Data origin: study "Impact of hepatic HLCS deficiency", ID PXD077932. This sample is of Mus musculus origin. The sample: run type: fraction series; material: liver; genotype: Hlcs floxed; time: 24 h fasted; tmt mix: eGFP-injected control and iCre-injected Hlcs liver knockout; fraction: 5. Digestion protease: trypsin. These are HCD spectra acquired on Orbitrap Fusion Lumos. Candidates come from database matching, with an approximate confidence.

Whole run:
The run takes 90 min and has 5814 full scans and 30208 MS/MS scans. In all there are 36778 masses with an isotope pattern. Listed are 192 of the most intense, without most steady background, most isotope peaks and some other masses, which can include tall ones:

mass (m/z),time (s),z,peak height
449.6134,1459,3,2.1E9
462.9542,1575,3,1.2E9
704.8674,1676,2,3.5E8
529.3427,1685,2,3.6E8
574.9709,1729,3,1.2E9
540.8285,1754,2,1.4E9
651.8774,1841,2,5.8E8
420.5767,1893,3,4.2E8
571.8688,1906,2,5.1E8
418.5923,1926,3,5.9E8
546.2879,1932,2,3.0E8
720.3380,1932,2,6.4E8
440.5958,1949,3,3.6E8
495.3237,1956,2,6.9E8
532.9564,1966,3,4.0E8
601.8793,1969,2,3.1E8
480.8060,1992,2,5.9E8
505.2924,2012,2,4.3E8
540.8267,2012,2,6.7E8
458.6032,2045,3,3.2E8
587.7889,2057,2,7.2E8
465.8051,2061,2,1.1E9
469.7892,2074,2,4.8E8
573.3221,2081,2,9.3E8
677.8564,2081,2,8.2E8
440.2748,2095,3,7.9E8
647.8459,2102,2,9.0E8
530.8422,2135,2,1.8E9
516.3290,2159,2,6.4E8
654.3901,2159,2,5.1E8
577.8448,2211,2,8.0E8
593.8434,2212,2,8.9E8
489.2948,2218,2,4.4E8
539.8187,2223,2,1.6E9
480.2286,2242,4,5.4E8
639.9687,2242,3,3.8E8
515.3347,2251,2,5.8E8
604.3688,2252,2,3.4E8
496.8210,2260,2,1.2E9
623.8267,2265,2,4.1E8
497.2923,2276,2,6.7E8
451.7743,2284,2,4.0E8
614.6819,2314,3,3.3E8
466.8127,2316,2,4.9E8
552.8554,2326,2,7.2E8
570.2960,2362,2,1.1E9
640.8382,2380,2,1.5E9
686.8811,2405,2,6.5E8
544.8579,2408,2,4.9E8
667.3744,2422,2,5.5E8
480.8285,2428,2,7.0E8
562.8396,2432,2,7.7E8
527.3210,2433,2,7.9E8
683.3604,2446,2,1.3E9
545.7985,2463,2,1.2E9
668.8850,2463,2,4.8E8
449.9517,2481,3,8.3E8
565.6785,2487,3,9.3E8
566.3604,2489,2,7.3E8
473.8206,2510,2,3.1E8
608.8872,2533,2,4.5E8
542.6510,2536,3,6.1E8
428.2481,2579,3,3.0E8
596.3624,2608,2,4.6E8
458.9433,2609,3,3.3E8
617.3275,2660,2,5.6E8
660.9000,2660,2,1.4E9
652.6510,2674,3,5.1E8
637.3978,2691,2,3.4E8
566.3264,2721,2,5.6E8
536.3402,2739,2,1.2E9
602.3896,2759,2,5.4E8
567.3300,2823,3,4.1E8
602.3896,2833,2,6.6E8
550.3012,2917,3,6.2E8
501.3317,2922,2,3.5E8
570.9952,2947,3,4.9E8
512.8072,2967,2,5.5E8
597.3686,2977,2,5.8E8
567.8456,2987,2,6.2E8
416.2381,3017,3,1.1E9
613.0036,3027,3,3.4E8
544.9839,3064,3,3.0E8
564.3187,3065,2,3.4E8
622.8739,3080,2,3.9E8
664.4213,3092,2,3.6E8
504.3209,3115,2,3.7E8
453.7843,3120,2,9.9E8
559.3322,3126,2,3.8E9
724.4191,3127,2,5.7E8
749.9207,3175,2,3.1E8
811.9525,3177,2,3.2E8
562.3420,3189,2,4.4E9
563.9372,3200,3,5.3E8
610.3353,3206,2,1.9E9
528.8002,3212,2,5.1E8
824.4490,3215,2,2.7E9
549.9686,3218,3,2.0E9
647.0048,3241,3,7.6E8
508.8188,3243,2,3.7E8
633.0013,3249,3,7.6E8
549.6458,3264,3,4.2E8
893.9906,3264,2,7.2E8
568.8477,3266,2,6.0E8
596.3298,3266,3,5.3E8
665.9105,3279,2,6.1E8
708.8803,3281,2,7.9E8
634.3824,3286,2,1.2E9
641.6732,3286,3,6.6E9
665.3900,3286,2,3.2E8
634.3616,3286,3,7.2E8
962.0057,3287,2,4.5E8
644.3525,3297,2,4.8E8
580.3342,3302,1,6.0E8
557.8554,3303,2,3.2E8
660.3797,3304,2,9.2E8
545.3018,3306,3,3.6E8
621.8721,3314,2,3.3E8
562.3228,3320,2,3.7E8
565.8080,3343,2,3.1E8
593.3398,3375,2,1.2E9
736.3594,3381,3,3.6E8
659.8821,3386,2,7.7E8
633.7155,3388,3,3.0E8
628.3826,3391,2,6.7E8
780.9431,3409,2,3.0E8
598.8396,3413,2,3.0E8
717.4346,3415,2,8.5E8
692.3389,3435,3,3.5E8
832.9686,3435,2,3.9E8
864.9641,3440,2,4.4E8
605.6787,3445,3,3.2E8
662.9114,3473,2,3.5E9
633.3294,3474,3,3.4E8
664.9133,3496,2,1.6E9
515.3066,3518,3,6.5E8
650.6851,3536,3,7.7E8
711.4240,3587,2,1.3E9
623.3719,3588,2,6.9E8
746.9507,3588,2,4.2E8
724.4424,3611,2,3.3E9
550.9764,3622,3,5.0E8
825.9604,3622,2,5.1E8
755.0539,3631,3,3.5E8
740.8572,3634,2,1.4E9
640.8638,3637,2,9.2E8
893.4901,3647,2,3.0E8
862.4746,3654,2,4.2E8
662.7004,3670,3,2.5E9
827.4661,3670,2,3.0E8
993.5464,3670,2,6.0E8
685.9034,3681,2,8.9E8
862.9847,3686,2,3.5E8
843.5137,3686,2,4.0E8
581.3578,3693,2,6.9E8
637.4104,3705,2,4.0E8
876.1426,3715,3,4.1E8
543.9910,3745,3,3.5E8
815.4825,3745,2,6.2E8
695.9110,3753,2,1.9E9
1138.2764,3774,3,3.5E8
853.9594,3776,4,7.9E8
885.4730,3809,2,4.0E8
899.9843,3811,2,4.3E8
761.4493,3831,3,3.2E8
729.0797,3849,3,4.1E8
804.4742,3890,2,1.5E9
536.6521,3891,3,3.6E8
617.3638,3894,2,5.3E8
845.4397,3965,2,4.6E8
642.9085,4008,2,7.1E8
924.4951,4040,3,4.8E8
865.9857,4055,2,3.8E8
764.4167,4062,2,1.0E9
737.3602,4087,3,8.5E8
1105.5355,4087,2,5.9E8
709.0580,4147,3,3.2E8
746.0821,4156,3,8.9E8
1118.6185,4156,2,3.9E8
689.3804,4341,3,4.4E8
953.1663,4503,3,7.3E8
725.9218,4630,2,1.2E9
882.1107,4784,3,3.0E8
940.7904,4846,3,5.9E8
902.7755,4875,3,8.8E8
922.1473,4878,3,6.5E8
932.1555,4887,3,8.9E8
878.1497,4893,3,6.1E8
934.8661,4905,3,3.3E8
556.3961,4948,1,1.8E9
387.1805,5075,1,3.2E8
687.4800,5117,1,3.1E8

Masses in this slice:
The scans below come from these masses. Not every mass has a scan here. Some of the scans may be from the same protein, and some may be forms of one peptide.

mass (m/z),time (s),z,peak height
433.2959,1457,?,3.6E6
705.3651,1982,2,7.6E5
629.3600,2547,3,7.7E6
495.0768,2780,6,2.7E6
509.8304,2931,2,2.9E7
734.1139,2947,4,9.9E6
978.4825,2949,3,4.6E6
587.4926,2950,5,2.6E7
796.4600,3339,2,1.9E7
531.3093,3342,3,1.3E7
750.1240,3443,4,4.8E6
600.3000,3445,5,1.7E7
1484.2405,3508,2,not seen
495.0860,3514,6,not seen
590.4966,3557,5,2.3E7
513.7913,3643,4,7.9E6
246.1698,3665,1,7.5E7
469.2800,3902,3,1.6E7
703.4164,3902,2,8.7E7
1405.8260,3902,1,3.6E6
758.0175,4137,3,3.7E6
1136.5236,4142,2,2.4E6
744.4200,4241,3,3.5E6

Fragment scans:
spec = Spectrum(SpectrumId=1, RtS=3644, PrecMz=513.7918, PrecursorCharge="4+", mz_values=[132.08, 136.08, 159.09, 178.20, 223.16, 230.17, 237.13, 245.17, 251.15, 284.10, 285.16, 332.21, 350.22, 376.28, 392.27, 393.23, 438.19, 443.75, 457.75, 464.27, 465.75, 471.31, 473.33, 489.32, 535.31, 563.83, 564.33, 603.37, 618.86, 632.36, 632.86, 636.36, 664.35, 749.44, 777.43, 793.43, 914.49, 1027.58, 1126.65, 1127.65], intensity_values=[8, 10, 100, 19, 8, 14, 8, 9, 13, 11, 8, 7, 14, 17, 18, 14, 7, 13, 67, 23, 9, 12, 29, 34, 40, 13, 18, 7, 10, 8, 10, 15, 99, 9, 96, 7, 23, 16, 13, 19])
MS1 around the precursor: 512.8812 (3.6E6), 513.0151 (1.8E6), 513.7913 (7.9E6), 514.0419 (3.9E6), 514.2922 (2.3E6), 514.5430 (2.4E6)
Ion assignments: Imm-W (159.09); b4 (664.35); b5 (777.43); b6 2+ (457.75); b3 (535.31); y2 (489.32); b6 (914.49); b2 (464.27); y1 (376.28); b7 (1027.58); a4 (636.36); whole tag (230.17); HLV internal (350.22); b1 (393.23); LH internal (251.15); b8 (1126.65); b8 2+ (563.83); y2-H2O (471.31); b9 2+ iso1 (632.86); Imm-Y (136.08); y2 2+ (245.17); a5 (749.44); VH internal (237.13); LH-CO internal (223.16); b9 2+ (632.36); HWN internal (438.19); y3 (603.37)
Proposed peptide: (+229.16)-YAAELHLVHWNP(+15.99)K(+229.16)
Probability correct: 75%
Source protein: Carbonic anhydrase 3 (Ca3, P16015), if the peptide is right

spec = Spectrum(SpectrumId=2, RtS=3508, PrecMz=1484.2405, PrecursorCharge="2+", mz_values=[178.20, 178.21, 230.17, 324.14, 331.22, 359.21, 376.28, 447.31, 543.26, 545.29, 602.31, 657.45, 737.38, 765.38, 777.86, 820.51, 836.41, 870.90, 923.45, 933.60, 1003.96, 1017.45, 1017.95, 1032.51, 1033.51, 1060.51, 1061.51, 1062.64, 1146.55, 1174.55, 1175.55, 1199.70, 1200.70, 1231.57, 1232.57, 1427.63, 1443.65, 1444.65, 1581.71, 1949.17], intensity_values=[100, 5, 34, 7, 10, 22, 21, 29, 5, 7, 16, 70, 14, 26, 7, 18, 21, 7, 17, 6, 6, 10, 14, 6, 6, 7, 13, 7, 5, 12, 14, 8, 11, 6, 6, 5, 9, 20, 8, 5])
Ion assignments: y4 (657.45); whole tag (230.17); y2 (447.31); b4 (765.38); b1 (359.21); y1 (376.28); b5 (836.41); y5 (820.51); b6 (923.45); b3 (602.31); a4 (737.38); b7 iso1 (1061.51); y8 iso1 (1200.70); a1 (331.22); y8 (1199.70); HW internal (324.14); y7 (1062.64); b7 (1060.51); b2 (545.29); a7 iso1 (1033.51); a7 (1032.51); y6 (933.60); HELY internal (543.26)
Proposed peptide: (+229.16)-EWGYASHN(+0.98)GPDHWHELYPIAK(+229.16) via the M+1 peak
Probability correct: 80%
Other contenders: (+229.16)-EWGYASHNGPDHWHELYPIAK(+229.16) via the M+2 peak (confidence 10%)
The 1 Da shift has two readings: isotope or deamidation.
Source protein: Carbonic anhydrase 3 (Ca3, P16015)

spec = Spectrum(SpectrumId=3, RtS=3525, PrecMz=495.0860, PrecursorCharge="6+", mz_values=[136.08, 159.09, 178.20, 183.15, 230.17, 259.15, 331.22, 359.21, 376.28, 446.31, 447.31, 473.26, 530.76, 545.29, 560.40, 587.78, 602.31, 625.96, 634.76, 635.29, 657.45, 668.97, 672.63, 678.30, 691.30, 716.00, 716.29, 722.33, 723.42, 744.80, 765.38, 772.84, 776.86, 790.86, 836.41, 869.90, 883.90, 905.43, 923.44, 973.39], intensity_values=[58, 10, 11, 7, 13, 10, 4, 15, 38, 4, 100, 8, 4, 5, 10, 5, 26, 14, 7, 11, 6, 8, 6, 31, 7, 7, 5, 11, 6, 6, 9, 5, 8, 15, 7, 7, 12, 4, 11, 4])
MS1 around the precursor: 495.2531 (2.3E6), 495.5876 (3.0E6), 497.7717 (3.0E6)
Ion assignments: y2 (447.31); Imm-Y (136.08); y1 (376.28); b15 3+ (678.30); b3 (602.31); b12 2+ (790.86); b1 (359.21); whole tag (230.17); b13 2+ (883.90); b6 (923.44); b11 2+ (722.33); b14 3+ (635.29); y3 (560.40); Imm-W (159.09); b4 (765.38); b16 3+ (716.00); b5 (836.41); y4 (657.45); b2 (545.29); b8 2+ (587.78); a1 (331.22); b6-H2O (905.43); b7 2+ (530.76)
Proposed peptide: (+229.16)-EWGYASHNGPDHWHELYPIAK(+229.16)
Probability correct: 99%
Source protein: Carbonic anhydrase 3 (Ca3, P16015)

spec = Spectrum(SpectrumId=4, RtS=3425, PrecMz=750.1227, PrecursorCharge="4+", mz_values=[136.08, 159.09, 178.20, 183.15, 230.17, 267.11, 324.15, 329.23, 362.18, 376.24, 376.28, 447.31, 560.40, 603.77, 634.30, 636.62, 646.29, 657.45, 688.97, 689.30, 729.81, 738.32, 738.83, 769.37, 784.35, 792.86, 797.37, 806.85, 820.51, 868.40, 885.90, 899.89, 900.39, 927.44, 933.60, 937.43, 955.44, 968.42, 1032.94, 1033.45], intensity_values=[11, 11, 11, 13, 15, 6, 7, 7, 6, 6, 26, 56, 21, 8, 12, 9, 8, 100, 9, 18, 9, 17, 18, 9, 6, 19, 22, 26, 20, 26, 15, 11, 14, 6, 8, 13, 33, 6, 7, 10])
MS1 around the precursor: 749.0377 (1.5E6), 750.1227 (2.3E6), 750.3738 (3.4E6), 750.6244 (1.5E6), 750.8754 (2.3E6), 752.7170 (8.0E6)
Compared with scan 3, the neutral mass is about 31.99 Da heavier. Shared peaks include that scan's y1, y2, y3 and y4. Moved by the same mass, divided by the ion's charge: scan 3's b3 to 634.30, b4 to 797.37, b5 to 868.40, b6 to 955.44, b8 2+ to 603.77.
Ion assignments: y4 (657.45); y2 (447.31); b6 (955.44); y1 (376.28); b12 2+ (806.85); b5 (868.40); b4 (797.37); y3 (560.40); y5 (820.51); b15 3+ iso1 (689.30); b11 2+ iso1 (738.83); b11 2+ (738.32); whole tag (230.17); b13 2+ iso1 (900.39); b6-H2O (937.43); b3 (634.30); b13 2+ (899.89); Imm-W (159.09); Imm-Y (136.08); b15 2+ iso1 (1033.45); b11-NH3 2+ (729.81); b15 3+ (688.97); a4 (769.37); b8 2+ (603.77); y6 (933.60); HW internal (324.15); y4 2+ (329.23); b15 2+ (1032.94); b14 2+ (968.42); HE internal (267.11); a6 (927.44)
Proposed peptide: (+229.16)-EW(+31.99)GYASHNGPDHWHELYPIAK(+229.16)
Probability correct: 85%
Source protein: Carbonic anhydrase 3 (Ca3, P16015)

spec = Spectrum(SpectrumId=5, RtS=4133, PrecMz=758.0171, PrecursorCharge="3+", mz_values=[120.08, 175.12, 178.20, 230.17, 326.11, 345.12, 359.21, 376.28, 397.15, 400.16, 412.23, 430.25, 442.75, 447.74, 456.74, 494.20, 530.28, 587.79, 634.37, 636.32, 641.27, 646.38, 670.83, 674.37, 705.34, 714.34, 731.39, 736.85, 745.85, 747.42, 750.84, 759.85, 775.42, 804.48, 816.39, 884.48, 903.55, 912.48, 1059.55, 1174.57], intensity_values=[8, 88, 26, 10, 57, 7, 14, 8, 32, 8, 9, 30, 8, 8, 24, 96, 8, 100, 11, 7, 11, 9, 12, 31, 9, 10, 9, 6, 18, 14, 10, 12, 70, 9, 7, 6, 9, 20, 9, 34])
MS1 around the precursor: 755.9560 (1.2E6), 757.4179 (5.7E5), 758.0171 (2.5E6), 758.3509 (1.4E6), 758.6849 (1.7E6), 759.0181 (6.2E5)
Ion assignments: b8 2+ (587.79); y4 (494.20); y1 (175.12); b5 (775.42); y2 (326.11); b8 (1174.57); y3 (397.15); b4 (674.37); b2 (430.25); b6 2+ (456.74); b6 (912.48); a5 (747.42); b1 (359.21); b11 2+ (759.85); b10-H2O 2+ (670.83); y5 (641.27); whole tag (230.17); b11-H2O 2+ (750.84); a4 (646.38); b7 (1059.55); b6-H2O 2+ (447.74); Imm-F (120.08); b7 2+ (530.28); HFD internal (400.16); b9 2+ (636.32); PSC(+57.02) internal (345.12); b12 2+ (816.39); a6 (884.48)
Proposed peptide: (+229.16)-EAPFTHFDPSC(+57.02)LFPAC(+47.98)R
Probability correct: 90%
Source protein: Carbonic anhydrase 3 (Ca3, P16015)

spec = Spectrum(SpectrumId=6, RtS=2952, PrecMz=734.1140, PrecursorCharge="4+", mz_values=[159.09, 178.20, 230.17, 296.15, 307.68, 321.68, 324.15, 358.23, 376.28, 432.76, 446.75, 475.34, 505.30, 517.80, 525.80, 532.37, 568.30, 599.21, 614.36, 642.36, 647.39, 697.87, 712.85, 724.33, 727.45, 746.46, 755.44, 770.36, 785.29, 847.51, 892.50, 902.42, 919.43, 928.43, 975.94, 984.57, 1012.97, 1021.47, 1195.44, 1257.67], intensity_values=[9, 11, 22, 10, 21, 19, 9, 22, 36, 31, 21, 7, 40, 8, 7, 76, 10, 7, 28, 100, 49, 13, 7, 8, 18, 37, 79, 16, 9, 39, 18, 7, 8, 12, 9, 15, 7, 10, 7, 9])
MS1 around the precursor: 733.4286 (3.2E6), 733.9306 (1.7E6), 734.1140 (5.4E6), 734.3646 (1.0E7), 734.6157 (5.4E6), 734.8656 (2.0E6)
Ion assignments: b3 (642.36); b4 (755.44); y3 (532.37); y4 (647.39); b2 (505.30); y6 (847.51); y5 (746.46); y1 (376.28); a3 (614.36); b1 (358.23); whole tag (230.17); b5 2+ (446.75); b3 2+ (321.68); a4 (727.45); b5 (892.50); b11 2+ (770.36); y7 (984.57); y11 2+ (697.87); y16 2+ (928.43); y17 2+ (1021.47); b7 2+ (568.30); HW-CO internal (296.15); HW internal (324.15); Imm-W (159.09); y10 (1257.67); y16-H2O 2+ (919.43); y17-NH3 2+ (1012.97); b10 2+ (712.85); y2 (475.34)
Proposed peptide: (+229.16)-QFHLHWGSSDDHGSEHTVDGVK(+229.16)
Probability correct: 99%
Source protein: Carbonic anhydrase 3 (Ca3, P16015)

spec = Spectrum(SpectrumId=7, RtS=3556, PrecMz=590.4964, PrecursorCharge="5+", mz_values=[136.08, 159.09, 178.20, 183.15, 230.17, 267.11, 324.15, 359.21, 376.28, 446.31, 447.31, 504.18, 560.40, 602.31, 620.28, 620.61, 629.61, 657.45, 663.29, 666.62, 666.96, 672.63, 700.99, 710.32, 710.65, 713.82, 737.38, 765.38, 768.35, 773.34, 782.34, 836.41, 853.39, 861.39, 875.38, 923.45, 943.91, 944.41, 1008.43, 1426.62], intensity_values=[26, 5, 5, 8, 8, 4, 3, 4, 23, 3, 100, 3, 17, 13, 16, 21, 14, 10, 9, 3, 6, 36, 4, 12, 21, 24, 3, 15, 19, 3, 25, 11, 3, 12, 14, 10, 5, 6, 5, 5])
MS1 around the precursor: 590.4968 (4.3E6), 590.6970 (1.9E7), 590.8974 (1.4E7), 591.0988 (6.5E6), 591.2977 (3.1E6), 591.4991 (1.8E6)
Compared with scan 3, the neutral mass is about 17.03 Da lighter. The peaks in common include that scan's b3, b4, b5, b6, y1, y2, y3 and y4. Moved by the same mass, divided by the ion's charge: that scan's b11 2+ to 713.82, b12 2+ to 782.34, b13 2+ to 875.38, b14 3+ to 629.61, b15 3+ to 672.63.
Ion assignments: y2 (447.31); b15 3+ (672.63); Imm-Y (136.08); b12 2+ (782.34); b11 2+ (713.82); y1 (376.28); b16 3+ iso1 (710.65); y3 (560.40); b4 (765.38); b14 3+ (629.61); b13 2+ (875.38); b3 (602.31); b16 3+ (710.32); b5 (836.41); y4 (657.45); b6 (923.45); whole tag (230.17); b14 2+ iso1 (944.41); Imm-W (159.09); b11 (1426.62); b15 2+ (1008.43); b14 2+ (943.91); b1 (359.21); HE internal (267.11); a4 (737.38); HW internal (324.15); b12-H2O 2+ (773.34)
Proposed peptide: (+229.16)-EWGYASHN(-17.03)GPDHWHELYPIAK(+229.16)
Probability correct: 70%
Source protein: Carbonic anhydrase 3 (Ca3, P16015), if the peptide is right

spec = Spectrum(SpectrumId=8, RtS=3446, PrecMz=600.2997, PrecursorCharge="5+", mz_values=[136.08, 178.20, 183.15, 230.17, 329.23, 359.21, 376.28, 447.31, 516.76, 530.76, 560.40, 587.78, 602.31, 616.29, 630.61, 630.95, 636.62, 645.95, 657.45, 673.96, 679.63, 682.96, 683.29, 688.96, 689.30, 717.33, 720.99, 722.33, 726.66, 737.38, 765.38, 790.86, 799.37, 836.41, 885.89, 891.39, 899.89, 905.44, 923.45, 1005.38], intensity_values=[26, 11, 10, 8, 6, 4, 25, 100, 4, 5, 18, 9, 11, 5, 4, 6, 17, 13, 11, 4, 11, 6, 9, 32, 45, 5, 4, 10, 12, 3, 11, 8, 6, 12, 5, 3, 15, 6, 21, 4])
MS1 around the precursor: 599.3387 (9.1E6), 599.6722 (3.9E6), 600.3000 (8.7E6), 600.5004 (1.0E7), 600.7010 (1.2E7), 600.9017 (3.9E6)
The same neutral mass as scan 4, at another charge and at about the same time. A modification may sit on another residue here, which would move the fragments between the two sites. Recurring here: that scan's b13 2+, b15 3+, y1, y2, y3, y4 and y4 2+.
Ion assignments: y2 (447.31); b15 3+ iso1 (689.30); b15 3+ (688.96); Imm-Y (136.08); y1 (376.28); b6 (923.45); y3 (560.40); b13 2+ (899.89); b14 3+ (645.95); b16 3+ (726.66); b5 (836.41); y4 (657.45); b4 (765.38); b3 (602.31); b11 2+ (722.33); b8 2+ (587.78); whole tag (230.17); b12 2+ (790.86); b6-H2O (905.44); y4 2+ (329.23); b7 2+ (530.76); b9 2+ (616.29); b1 (359.21); a4 (737.38); b13-NH3 2+ (891.39)
Proposed peptide: (+229.16)-EWGYASHNGPDHW(+31.99)HELYPIAK(+229.16)
Probability correct: 90%
Source protein: Carbonic anhydrase 3 (Ca3, P16015)

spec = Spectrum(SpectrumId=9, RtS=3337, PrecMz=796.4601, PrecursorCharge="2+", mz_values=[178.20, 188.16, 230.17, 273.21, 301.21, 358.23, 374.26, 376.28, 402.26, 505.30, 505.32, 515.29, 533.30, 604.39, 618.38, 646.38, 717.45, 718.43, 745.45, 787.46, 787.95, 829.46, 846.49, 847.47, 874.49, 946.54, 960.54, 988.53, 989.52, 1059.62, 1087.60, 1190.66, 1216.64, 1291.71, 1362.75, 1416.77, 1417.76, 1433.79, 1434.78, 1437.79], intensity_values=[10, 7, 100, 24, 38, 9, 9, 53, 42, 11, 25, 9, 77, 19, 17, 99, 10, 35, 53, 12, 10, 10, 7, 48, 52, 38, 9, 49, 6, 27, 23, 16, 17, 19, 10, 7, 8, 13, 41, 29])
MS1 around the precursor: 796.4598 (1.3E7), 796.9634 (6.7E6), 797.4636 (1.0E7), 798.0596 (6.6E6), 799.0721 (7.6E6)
Ion assignments: whole tag (230.17); b4 (646.38); b3 (533.30); y1 (376.28); b5 (745.45); b6 (874.49); b7 (988.53); y5 (847.47); b2 (402.26); b1 (301.21); y6 (946.54); y4 (718.43); y7 (1059.62); y2 (505.32); a1 (273.21); b8 (1087.60); y9 (1291.71); y3 (604.39); a4 (618.38); b9 (1216.64); y8 (1190.66); precursor-H2O 2+ (787.46); a3 (505.30); precursor-NH3 2+ (787.95); a5 (717.45); y5-H2O (829.46); a7 (960.54); a2 (374.26); b3-H2O (515.29); a6 (846.49)
Proposed peptide: (+229.16)-ATMLVENVEK(+229.16)
Probability correct: 99%
Source protein: Long-chain-fatty-acid--CoA ligase 5 (Acsl5, Q8JZR0)

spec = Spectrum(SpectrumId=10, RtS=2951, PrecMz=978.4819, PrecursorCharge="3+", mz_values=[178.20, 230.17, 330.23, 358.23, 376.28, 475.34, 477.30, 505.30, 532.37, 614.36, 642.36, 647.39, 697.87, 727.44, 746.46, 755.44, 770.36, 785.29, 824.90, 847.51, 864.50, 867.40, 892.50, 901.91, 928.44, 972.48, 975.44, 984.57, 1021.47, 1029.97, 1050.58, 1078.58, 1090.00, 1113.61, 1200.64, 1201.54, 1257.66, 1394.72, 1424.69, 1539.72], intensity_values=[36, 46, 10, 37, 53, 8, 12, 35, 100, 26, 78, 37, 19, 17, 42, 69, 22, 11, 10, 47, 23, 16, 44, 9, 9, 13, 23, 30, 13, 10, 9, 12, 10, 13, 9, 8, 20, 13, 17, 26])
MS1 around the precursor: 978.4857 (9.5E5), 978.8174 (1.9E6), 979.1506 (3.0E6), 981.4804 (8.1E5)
The same neutral mass as scan 6, in a different charge state and at about the same time. Recurring here: that scan's y4, y5, y6, y7, y10, y11 2+, y16 2+ and y17 2+.
Ion assignments: y3 (532.37); b3 (642.36); b4 (755.44); y1 (376.28); y6 (847.51); whole tag (230.17); b5 (892.50); y5 (746.46); b1 (358.23); y4 (647.39); b2 (505.30); y7 (984.57); a3 (614.36); b11 (1539.72); b15 2+ (975.44); a5 (864.50); b11 2+ (770.36); y10 (1257.66); y11 2+ (697.87); b10 (1424.69); a4 (727.44); b13 2+ (867.40); y8 (1113.61); y11 (1394.72); precursor-H2O 3+ (972.48); y17 2+ (1021.47); b6 (1078.58); a2 (477.30); y18 2+ (1090.00); a1 (330.23); y16 2+ (928.44); b14-H2O 2+ (901.91); y9 (1200.64); a6 (1050.58); y2 (475.34); b19 2+ (1201.54)
Proposed peptide: (+229.16)-QFHLHWGSSDDHGSEHTVDGVK(+229.16)
Probability correct: 99%
Source protein: Carbonic anhydrase 3 (Ca3, P16015)

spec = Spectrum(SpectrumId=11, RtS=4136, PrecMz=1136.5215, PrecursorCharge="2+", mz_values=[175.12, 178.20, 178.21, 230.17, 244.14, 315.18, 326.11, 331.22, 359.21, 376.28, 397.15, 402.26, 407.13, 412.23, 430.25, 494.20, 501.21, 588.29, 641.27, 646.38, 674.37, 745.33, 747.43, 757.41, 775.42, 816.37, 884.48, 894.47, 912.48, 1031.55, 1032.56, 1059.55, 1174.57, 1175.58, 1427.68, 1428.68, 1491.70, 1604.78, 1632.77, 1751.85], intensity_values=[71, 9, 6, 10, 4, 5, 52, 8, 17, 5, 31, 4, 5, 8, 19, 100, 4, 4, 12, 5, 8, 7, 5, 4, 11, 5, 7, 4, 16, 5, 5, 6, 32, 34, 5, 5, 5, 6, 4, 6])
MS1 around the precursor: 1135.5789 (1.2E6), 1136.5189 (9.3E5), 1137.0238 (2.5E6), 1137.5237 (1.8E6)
The same neutral mass as scan 5, in a different charge state and at about the same time. Recurring here: scan 5's b6, b7, b8, y1, y2, y3, y4 and y5.
Ion assignments: y4 (494.20); y1 (175.12); y2 (326.11); b8 iso1 (1175.58); b8 (1174.57); y3 (397.15); b2 (430.25); b1 (359.21); b6 (912.48); y5 (641.27); b5 (775.42); whole tag (230.17); b4 (674.37); a1 (331.22); PFTHFD internal (745.33); a6 (884.48); b7 (1059.55); a5 (747.43); a4 (646.38); a7 iso1 (1032.56); a7 (1031.55); b5-H2O (757.41); b6-H2O (894.47); a2 (402.26); y8 2+ (501.21)
Proposed peptide: (+229.16)-EAPFTHFDPSC(+57.02)LFPAC(+47.98)R
Probability correct: 90%
Source protein: Carbonic anhydrase 3 (Ca3, P16015)

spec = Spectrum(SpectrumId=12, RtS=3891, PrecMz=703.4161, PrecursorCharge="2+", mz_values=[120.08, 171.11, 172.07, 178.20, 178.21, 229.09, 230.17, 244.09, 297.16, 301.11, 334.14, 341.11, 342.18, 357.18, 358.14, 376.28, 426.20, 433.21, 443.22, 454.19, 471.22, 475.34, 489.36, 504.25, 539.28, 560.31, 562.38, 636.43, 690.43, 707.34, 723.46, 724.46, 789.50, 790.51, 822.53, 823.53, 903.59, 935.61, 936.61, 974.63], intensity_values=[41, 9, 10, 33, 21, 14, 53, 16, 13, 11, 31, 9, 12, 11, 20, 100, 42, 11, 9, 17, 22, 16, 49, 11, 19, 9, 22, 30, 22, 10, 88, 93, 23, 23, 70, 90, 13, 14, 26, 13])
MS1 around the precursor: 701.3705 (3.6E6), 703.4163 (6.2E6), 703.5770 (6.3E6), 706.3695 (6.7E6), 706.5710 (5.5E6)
Ion assignments: y1 (376.28); whole tag (230.17); Imm-F (120.08); b3 (334.14); y5 iso1 (790.51); y5 (789.50); y3 (562.38); y4 (690.43); y2 (475.34); b4 (433.21); b5 (504.25)
Proposed peptide: DAFVAIVQSVK(+229.16)
Probability correct: 99%
Source protein: Annexin A6 (Anxa6, P14824)

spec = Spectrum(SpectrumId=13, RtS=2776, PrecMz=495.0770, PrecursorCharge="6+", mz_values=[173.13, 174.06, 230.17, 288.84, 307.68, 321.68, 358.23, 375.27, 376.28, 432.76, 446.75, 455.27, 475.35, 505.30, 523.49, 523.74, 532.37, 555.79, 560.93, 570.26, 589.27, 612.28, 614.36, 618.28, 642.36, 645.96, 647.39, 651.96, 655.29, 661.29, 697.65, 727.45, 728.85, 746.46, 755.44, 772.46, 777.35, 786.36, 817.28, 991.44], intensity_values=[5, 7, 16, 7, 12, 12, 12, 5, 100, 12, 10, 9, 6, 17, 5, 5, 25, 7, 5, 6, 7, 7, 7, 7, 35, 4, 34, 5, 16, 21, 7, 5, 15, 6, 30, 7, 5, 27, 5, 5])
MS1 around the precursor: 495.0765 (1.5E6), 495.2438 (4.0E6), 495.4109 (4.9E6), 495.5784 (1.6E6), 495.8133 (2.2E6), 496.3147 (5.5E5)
Against scan 6, the neutral mass is about 31.99 Da heavier. Recurring here: that scan's b3 2+, b4, b5 2+, y1, y2, y3, y4 and y5. Moved by the same mass, divided by the ion's charge: that scan's b10 2+ to 728.85, b11 2+ to 786.36.
Ion assignments: y1 (376.28); b3 (642.36); y4 (647.39); b4 (755.44); b11 2+ (786.36); y3 (532.37); b15 3+ (661.29); b2 (505.30); whole tag (230.17); b10 2+ (728.85); b1 (358.23); b3 2+ (321.68); b5 2+ (446.75); b6 2+ (555.79); a3 (614.36); b14 3+ (618.28); b13 3+ (589.27); y2 (475.35); b12 3+ (570.26); y5 (746.46); b15 2+ (991.44); a4 (727.45); b11-H2O 2+ (777.35)
Proposed peptide: (+229.16)-QFHLHW(+31.99)GSSDDHGSEHTVDGVK(+229.16)
Probability correct: 90%
Source protein: Carbonic anhydrase 3 (Ca3, P16015)

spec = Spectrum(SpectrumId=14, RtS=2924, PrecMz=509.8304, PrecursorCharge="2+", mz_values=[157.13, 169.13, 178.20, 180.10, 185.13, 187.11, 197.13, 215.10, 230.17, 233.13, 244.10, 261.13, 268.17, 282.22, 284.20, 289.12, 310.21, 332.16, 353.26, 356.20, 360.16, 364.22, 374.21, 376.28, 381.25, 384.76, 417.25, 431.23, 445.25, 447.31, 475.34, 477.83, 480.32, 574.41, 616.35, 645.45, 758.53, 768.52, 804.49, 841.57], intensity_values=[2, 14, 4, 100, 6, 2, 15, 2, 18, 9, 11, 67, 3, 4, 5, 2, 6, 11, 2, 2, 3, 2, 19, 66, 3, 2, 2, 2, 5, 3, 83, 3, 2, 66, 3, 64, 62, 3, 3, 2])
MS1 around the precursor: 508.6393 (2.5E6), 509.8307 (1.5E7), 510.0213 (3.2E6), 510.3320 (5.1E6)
Ion assignments: y2 (475.34); b2 (261.13); y3 (574.41); y1 (376.28); y4 (645.45); y5 (758.53); b3 (374.21); whole tag (230.17); b2-CH4SO (197.13); M(+15.99)LA internal (332.16); a2 (233.13); b3-CH4SO (310.21); LA internal (185.13); LAV internal (284.20); b4 (445.25); b4-CH4SO (381.25); precursor-CH4SO 2+ (477.83); M(+15.99)LAV internal (431.23); LA-CO internal (157.13); y6-CH4SO (841.57); b5-CH4SO (480.32); a4 (417.25); b3-H2O (356.20)
Proposed peptide: LM(+15.99)LAVVK(+229.16)
Probability correct: 99%
Source protein: Annexin A6 (Anxa6, P14824)

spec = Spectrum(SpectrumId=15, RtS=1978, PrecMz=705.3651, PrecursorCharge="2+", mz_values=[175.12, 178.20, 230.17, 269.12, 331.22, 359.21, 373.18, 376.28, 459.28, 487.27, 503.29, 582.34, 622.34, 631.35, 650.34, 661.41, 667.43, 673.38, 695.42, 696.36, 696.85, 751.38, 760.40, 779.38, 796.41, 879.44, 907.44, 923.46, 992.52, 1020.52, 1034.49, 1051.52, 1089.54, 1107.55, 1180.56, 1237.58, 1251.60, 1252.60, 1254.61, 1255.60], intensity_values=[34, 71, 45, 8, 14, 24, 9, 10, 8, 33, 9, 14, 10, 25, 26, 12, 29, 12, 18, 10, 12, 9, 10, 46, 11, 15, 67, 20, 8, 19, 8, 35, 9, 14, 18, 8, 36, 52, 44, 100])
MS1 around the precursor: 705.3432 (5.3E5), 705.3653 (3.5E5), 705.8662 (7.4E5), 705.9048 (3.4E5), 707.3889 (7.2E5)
Ion assignments: b5 (907.44); b4 (779.38); whole tag (230.17); y8 (1051.52); y1 (175.12); b2 (487.27); b3 (650.34); y5 (631.35); b1 (359.21); y7 (923.46); b6 (1020.52); a5 (879.44); b7 (1107.55); a1 (331.22); precursor-NH3 2+ (696.85); a3 (622.34); precursor-H2O 2+ (696.36); y6 (760.40); a4 (751.38); y4 (503.29); y3-NH3 (373.18); b7-H2O (1089.54); y8-NH3 (1034.49); a6 (992.52); a2 (459.28)
Proposed peptide: (+229.16)-EQYEQLSQR
Probability correct: 99%
Source protein: Partitioning defective 3 homolog (Pard3, Q99NH2)

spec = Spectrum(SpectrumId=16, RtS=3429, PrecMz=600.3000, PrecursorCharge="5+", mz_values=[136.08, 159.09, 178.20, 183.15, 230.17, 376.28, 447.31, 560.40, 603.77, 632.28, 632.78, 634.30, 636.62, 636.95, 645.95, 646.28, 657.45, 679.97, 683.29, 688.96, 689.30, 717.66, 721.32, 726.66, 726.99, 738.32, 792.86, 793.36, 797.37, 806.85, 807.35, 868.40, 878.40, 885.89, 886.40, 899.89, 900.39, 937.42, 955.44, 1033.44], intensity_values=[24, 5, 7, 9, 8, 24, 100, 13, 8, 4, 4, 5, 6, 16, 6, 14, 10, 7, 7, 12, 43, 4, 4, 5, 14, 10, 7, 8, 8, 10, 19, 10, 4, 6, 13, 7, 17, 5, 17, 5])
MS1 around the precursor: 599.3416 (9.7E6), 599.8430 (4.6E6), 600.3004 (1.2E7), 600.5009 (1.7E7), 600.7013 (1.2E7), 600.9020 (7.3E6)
Same precursor as scan 8 and at about the same time. A modification may sit on another residue here, which would move the fragments between the two sites. Shared peaks include scan 8's b13 2+, b14 3+, b15 3+, b16 3+, y1, y2, y3 and y4.
Ion assignments: y2 (447.31); y1 (376.28); Imm-Y (136.08); b12 2+ iso1 (807.35); b6 (955.44); y3 (560.40); b15 3+ (688.96); y4 (657.45); b12 2+ (806.85); b11 2+ (738.32); b5 (868.40); b4 (797.37); whole tag (230.17); b8 2+ (603.77); b13 2+ (899.89); b14 3+ (645.95); b3 (634.30); b16 3+ (726.66); b6-H2O (937.42); Imm-W (159.09); b9 2+ iso1 (632.78); b9 2+ (632.28)
Proposed peptide: (+229.16)-EW(+31.99)GYASHNGPDHWHELYPIAK(+229.16)
Probability correct: 85%
Source protein: Carbonic anhydrase 3 (Ca3, P16015)

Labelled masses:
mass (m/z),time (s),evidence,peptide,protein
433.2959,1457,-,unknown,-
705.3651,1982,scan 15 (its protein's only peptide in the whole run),(+229.16)-EQYEQLSQR,Pard3 (rests on one peptide)
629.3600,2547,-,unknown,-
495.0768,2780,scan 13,(+229.16)-QFHLHW(+31.99)GSSDDHGSEHTVDGVK(+229.16),Ca3
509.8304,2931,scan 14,LM(+15.99)LAVVK(+229.16),Anxa6
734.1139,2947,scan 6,(+229.16)-QFHLHWGSSDDHGSEHTVDGVK(+229.16),Ca3
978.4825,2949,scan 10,(+229.16)-QFHLHWGSSDDHGSEHTVDGVK(+229.16),Ca3
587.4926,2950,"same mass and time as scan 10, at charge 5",(+229.16)-QFHLHWGSSDDHGSEHTVDGVK(+229.16),Ca3
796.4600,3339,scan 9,(+229.16)-ATMLVENVEK(+229.16),Acsl5
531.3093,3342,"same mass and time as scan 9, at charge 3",(+229.16)-ATMLVENVEK(+229.16),Acsl5
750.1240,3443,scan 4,(+229.16)-EW(+31.99)GYASHNGPDHWHELYPIAK(+229.16),Ca3
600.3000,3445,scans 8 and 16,(+229.16)-EWGYASHNGPDHW(+31.99)HELYPIAK(+229.16),Ca3
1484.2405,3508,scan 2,(+229.16)-EWGYASHN(+0.98)GPDHWHELYPIAK(+229.16) via the M+1 peak (uncertain),Ca3
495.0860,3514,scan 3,(+229.16)-EWGYASHNGPDHWHELYPIAK(+229.16),Ca3
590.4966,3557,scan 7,(+229.16)-EWGYASHN(-17.03)GPDHWHELYPIAK(+229.16) (uncertain),"Ca3, if the peptide is right"
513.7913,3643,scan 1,(+229.16)-YAAELHLVHWNP(+15.99)K(+229.16) (uncertain),"Ca3, if the peptide is right"
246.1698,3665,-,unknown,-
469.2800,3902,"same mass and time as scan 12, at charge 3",DAFVAIVQSVK(+229.16),Anxa6
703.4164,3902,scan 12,DAFVAIVQSVK(+229.16),Anxa6
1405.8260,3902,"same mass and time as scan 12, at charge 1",DAFVAIVQSVK(+229.16),Anxa6
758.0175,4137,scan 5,(+229.16)-EAPFTHFDPSC(+57.02)LFPAC(+47.98)R,Ca3
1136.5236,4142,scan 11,(+229.16)-EAPFTHFDPSC(+57.02)LFPAC(+47.98)R,Ca3
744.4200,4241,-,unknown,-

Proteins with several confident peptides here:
- Scans 2, 3, 4, 5, 6, 8, 10, 11, 13 and 16: 3 peptides of Carbonic anhydrase 3 (Ca3, P16015). These scans cover residues 4-24, 92-113 and 172-188 of its 260 residues. Scans 1 and 7 may belong here too.
- Scans 12 and 14: 2 peptides of Annexin A6 (Anxa6, P14824). These scans cover residues 241-247 and 588-598 of its 673 residues.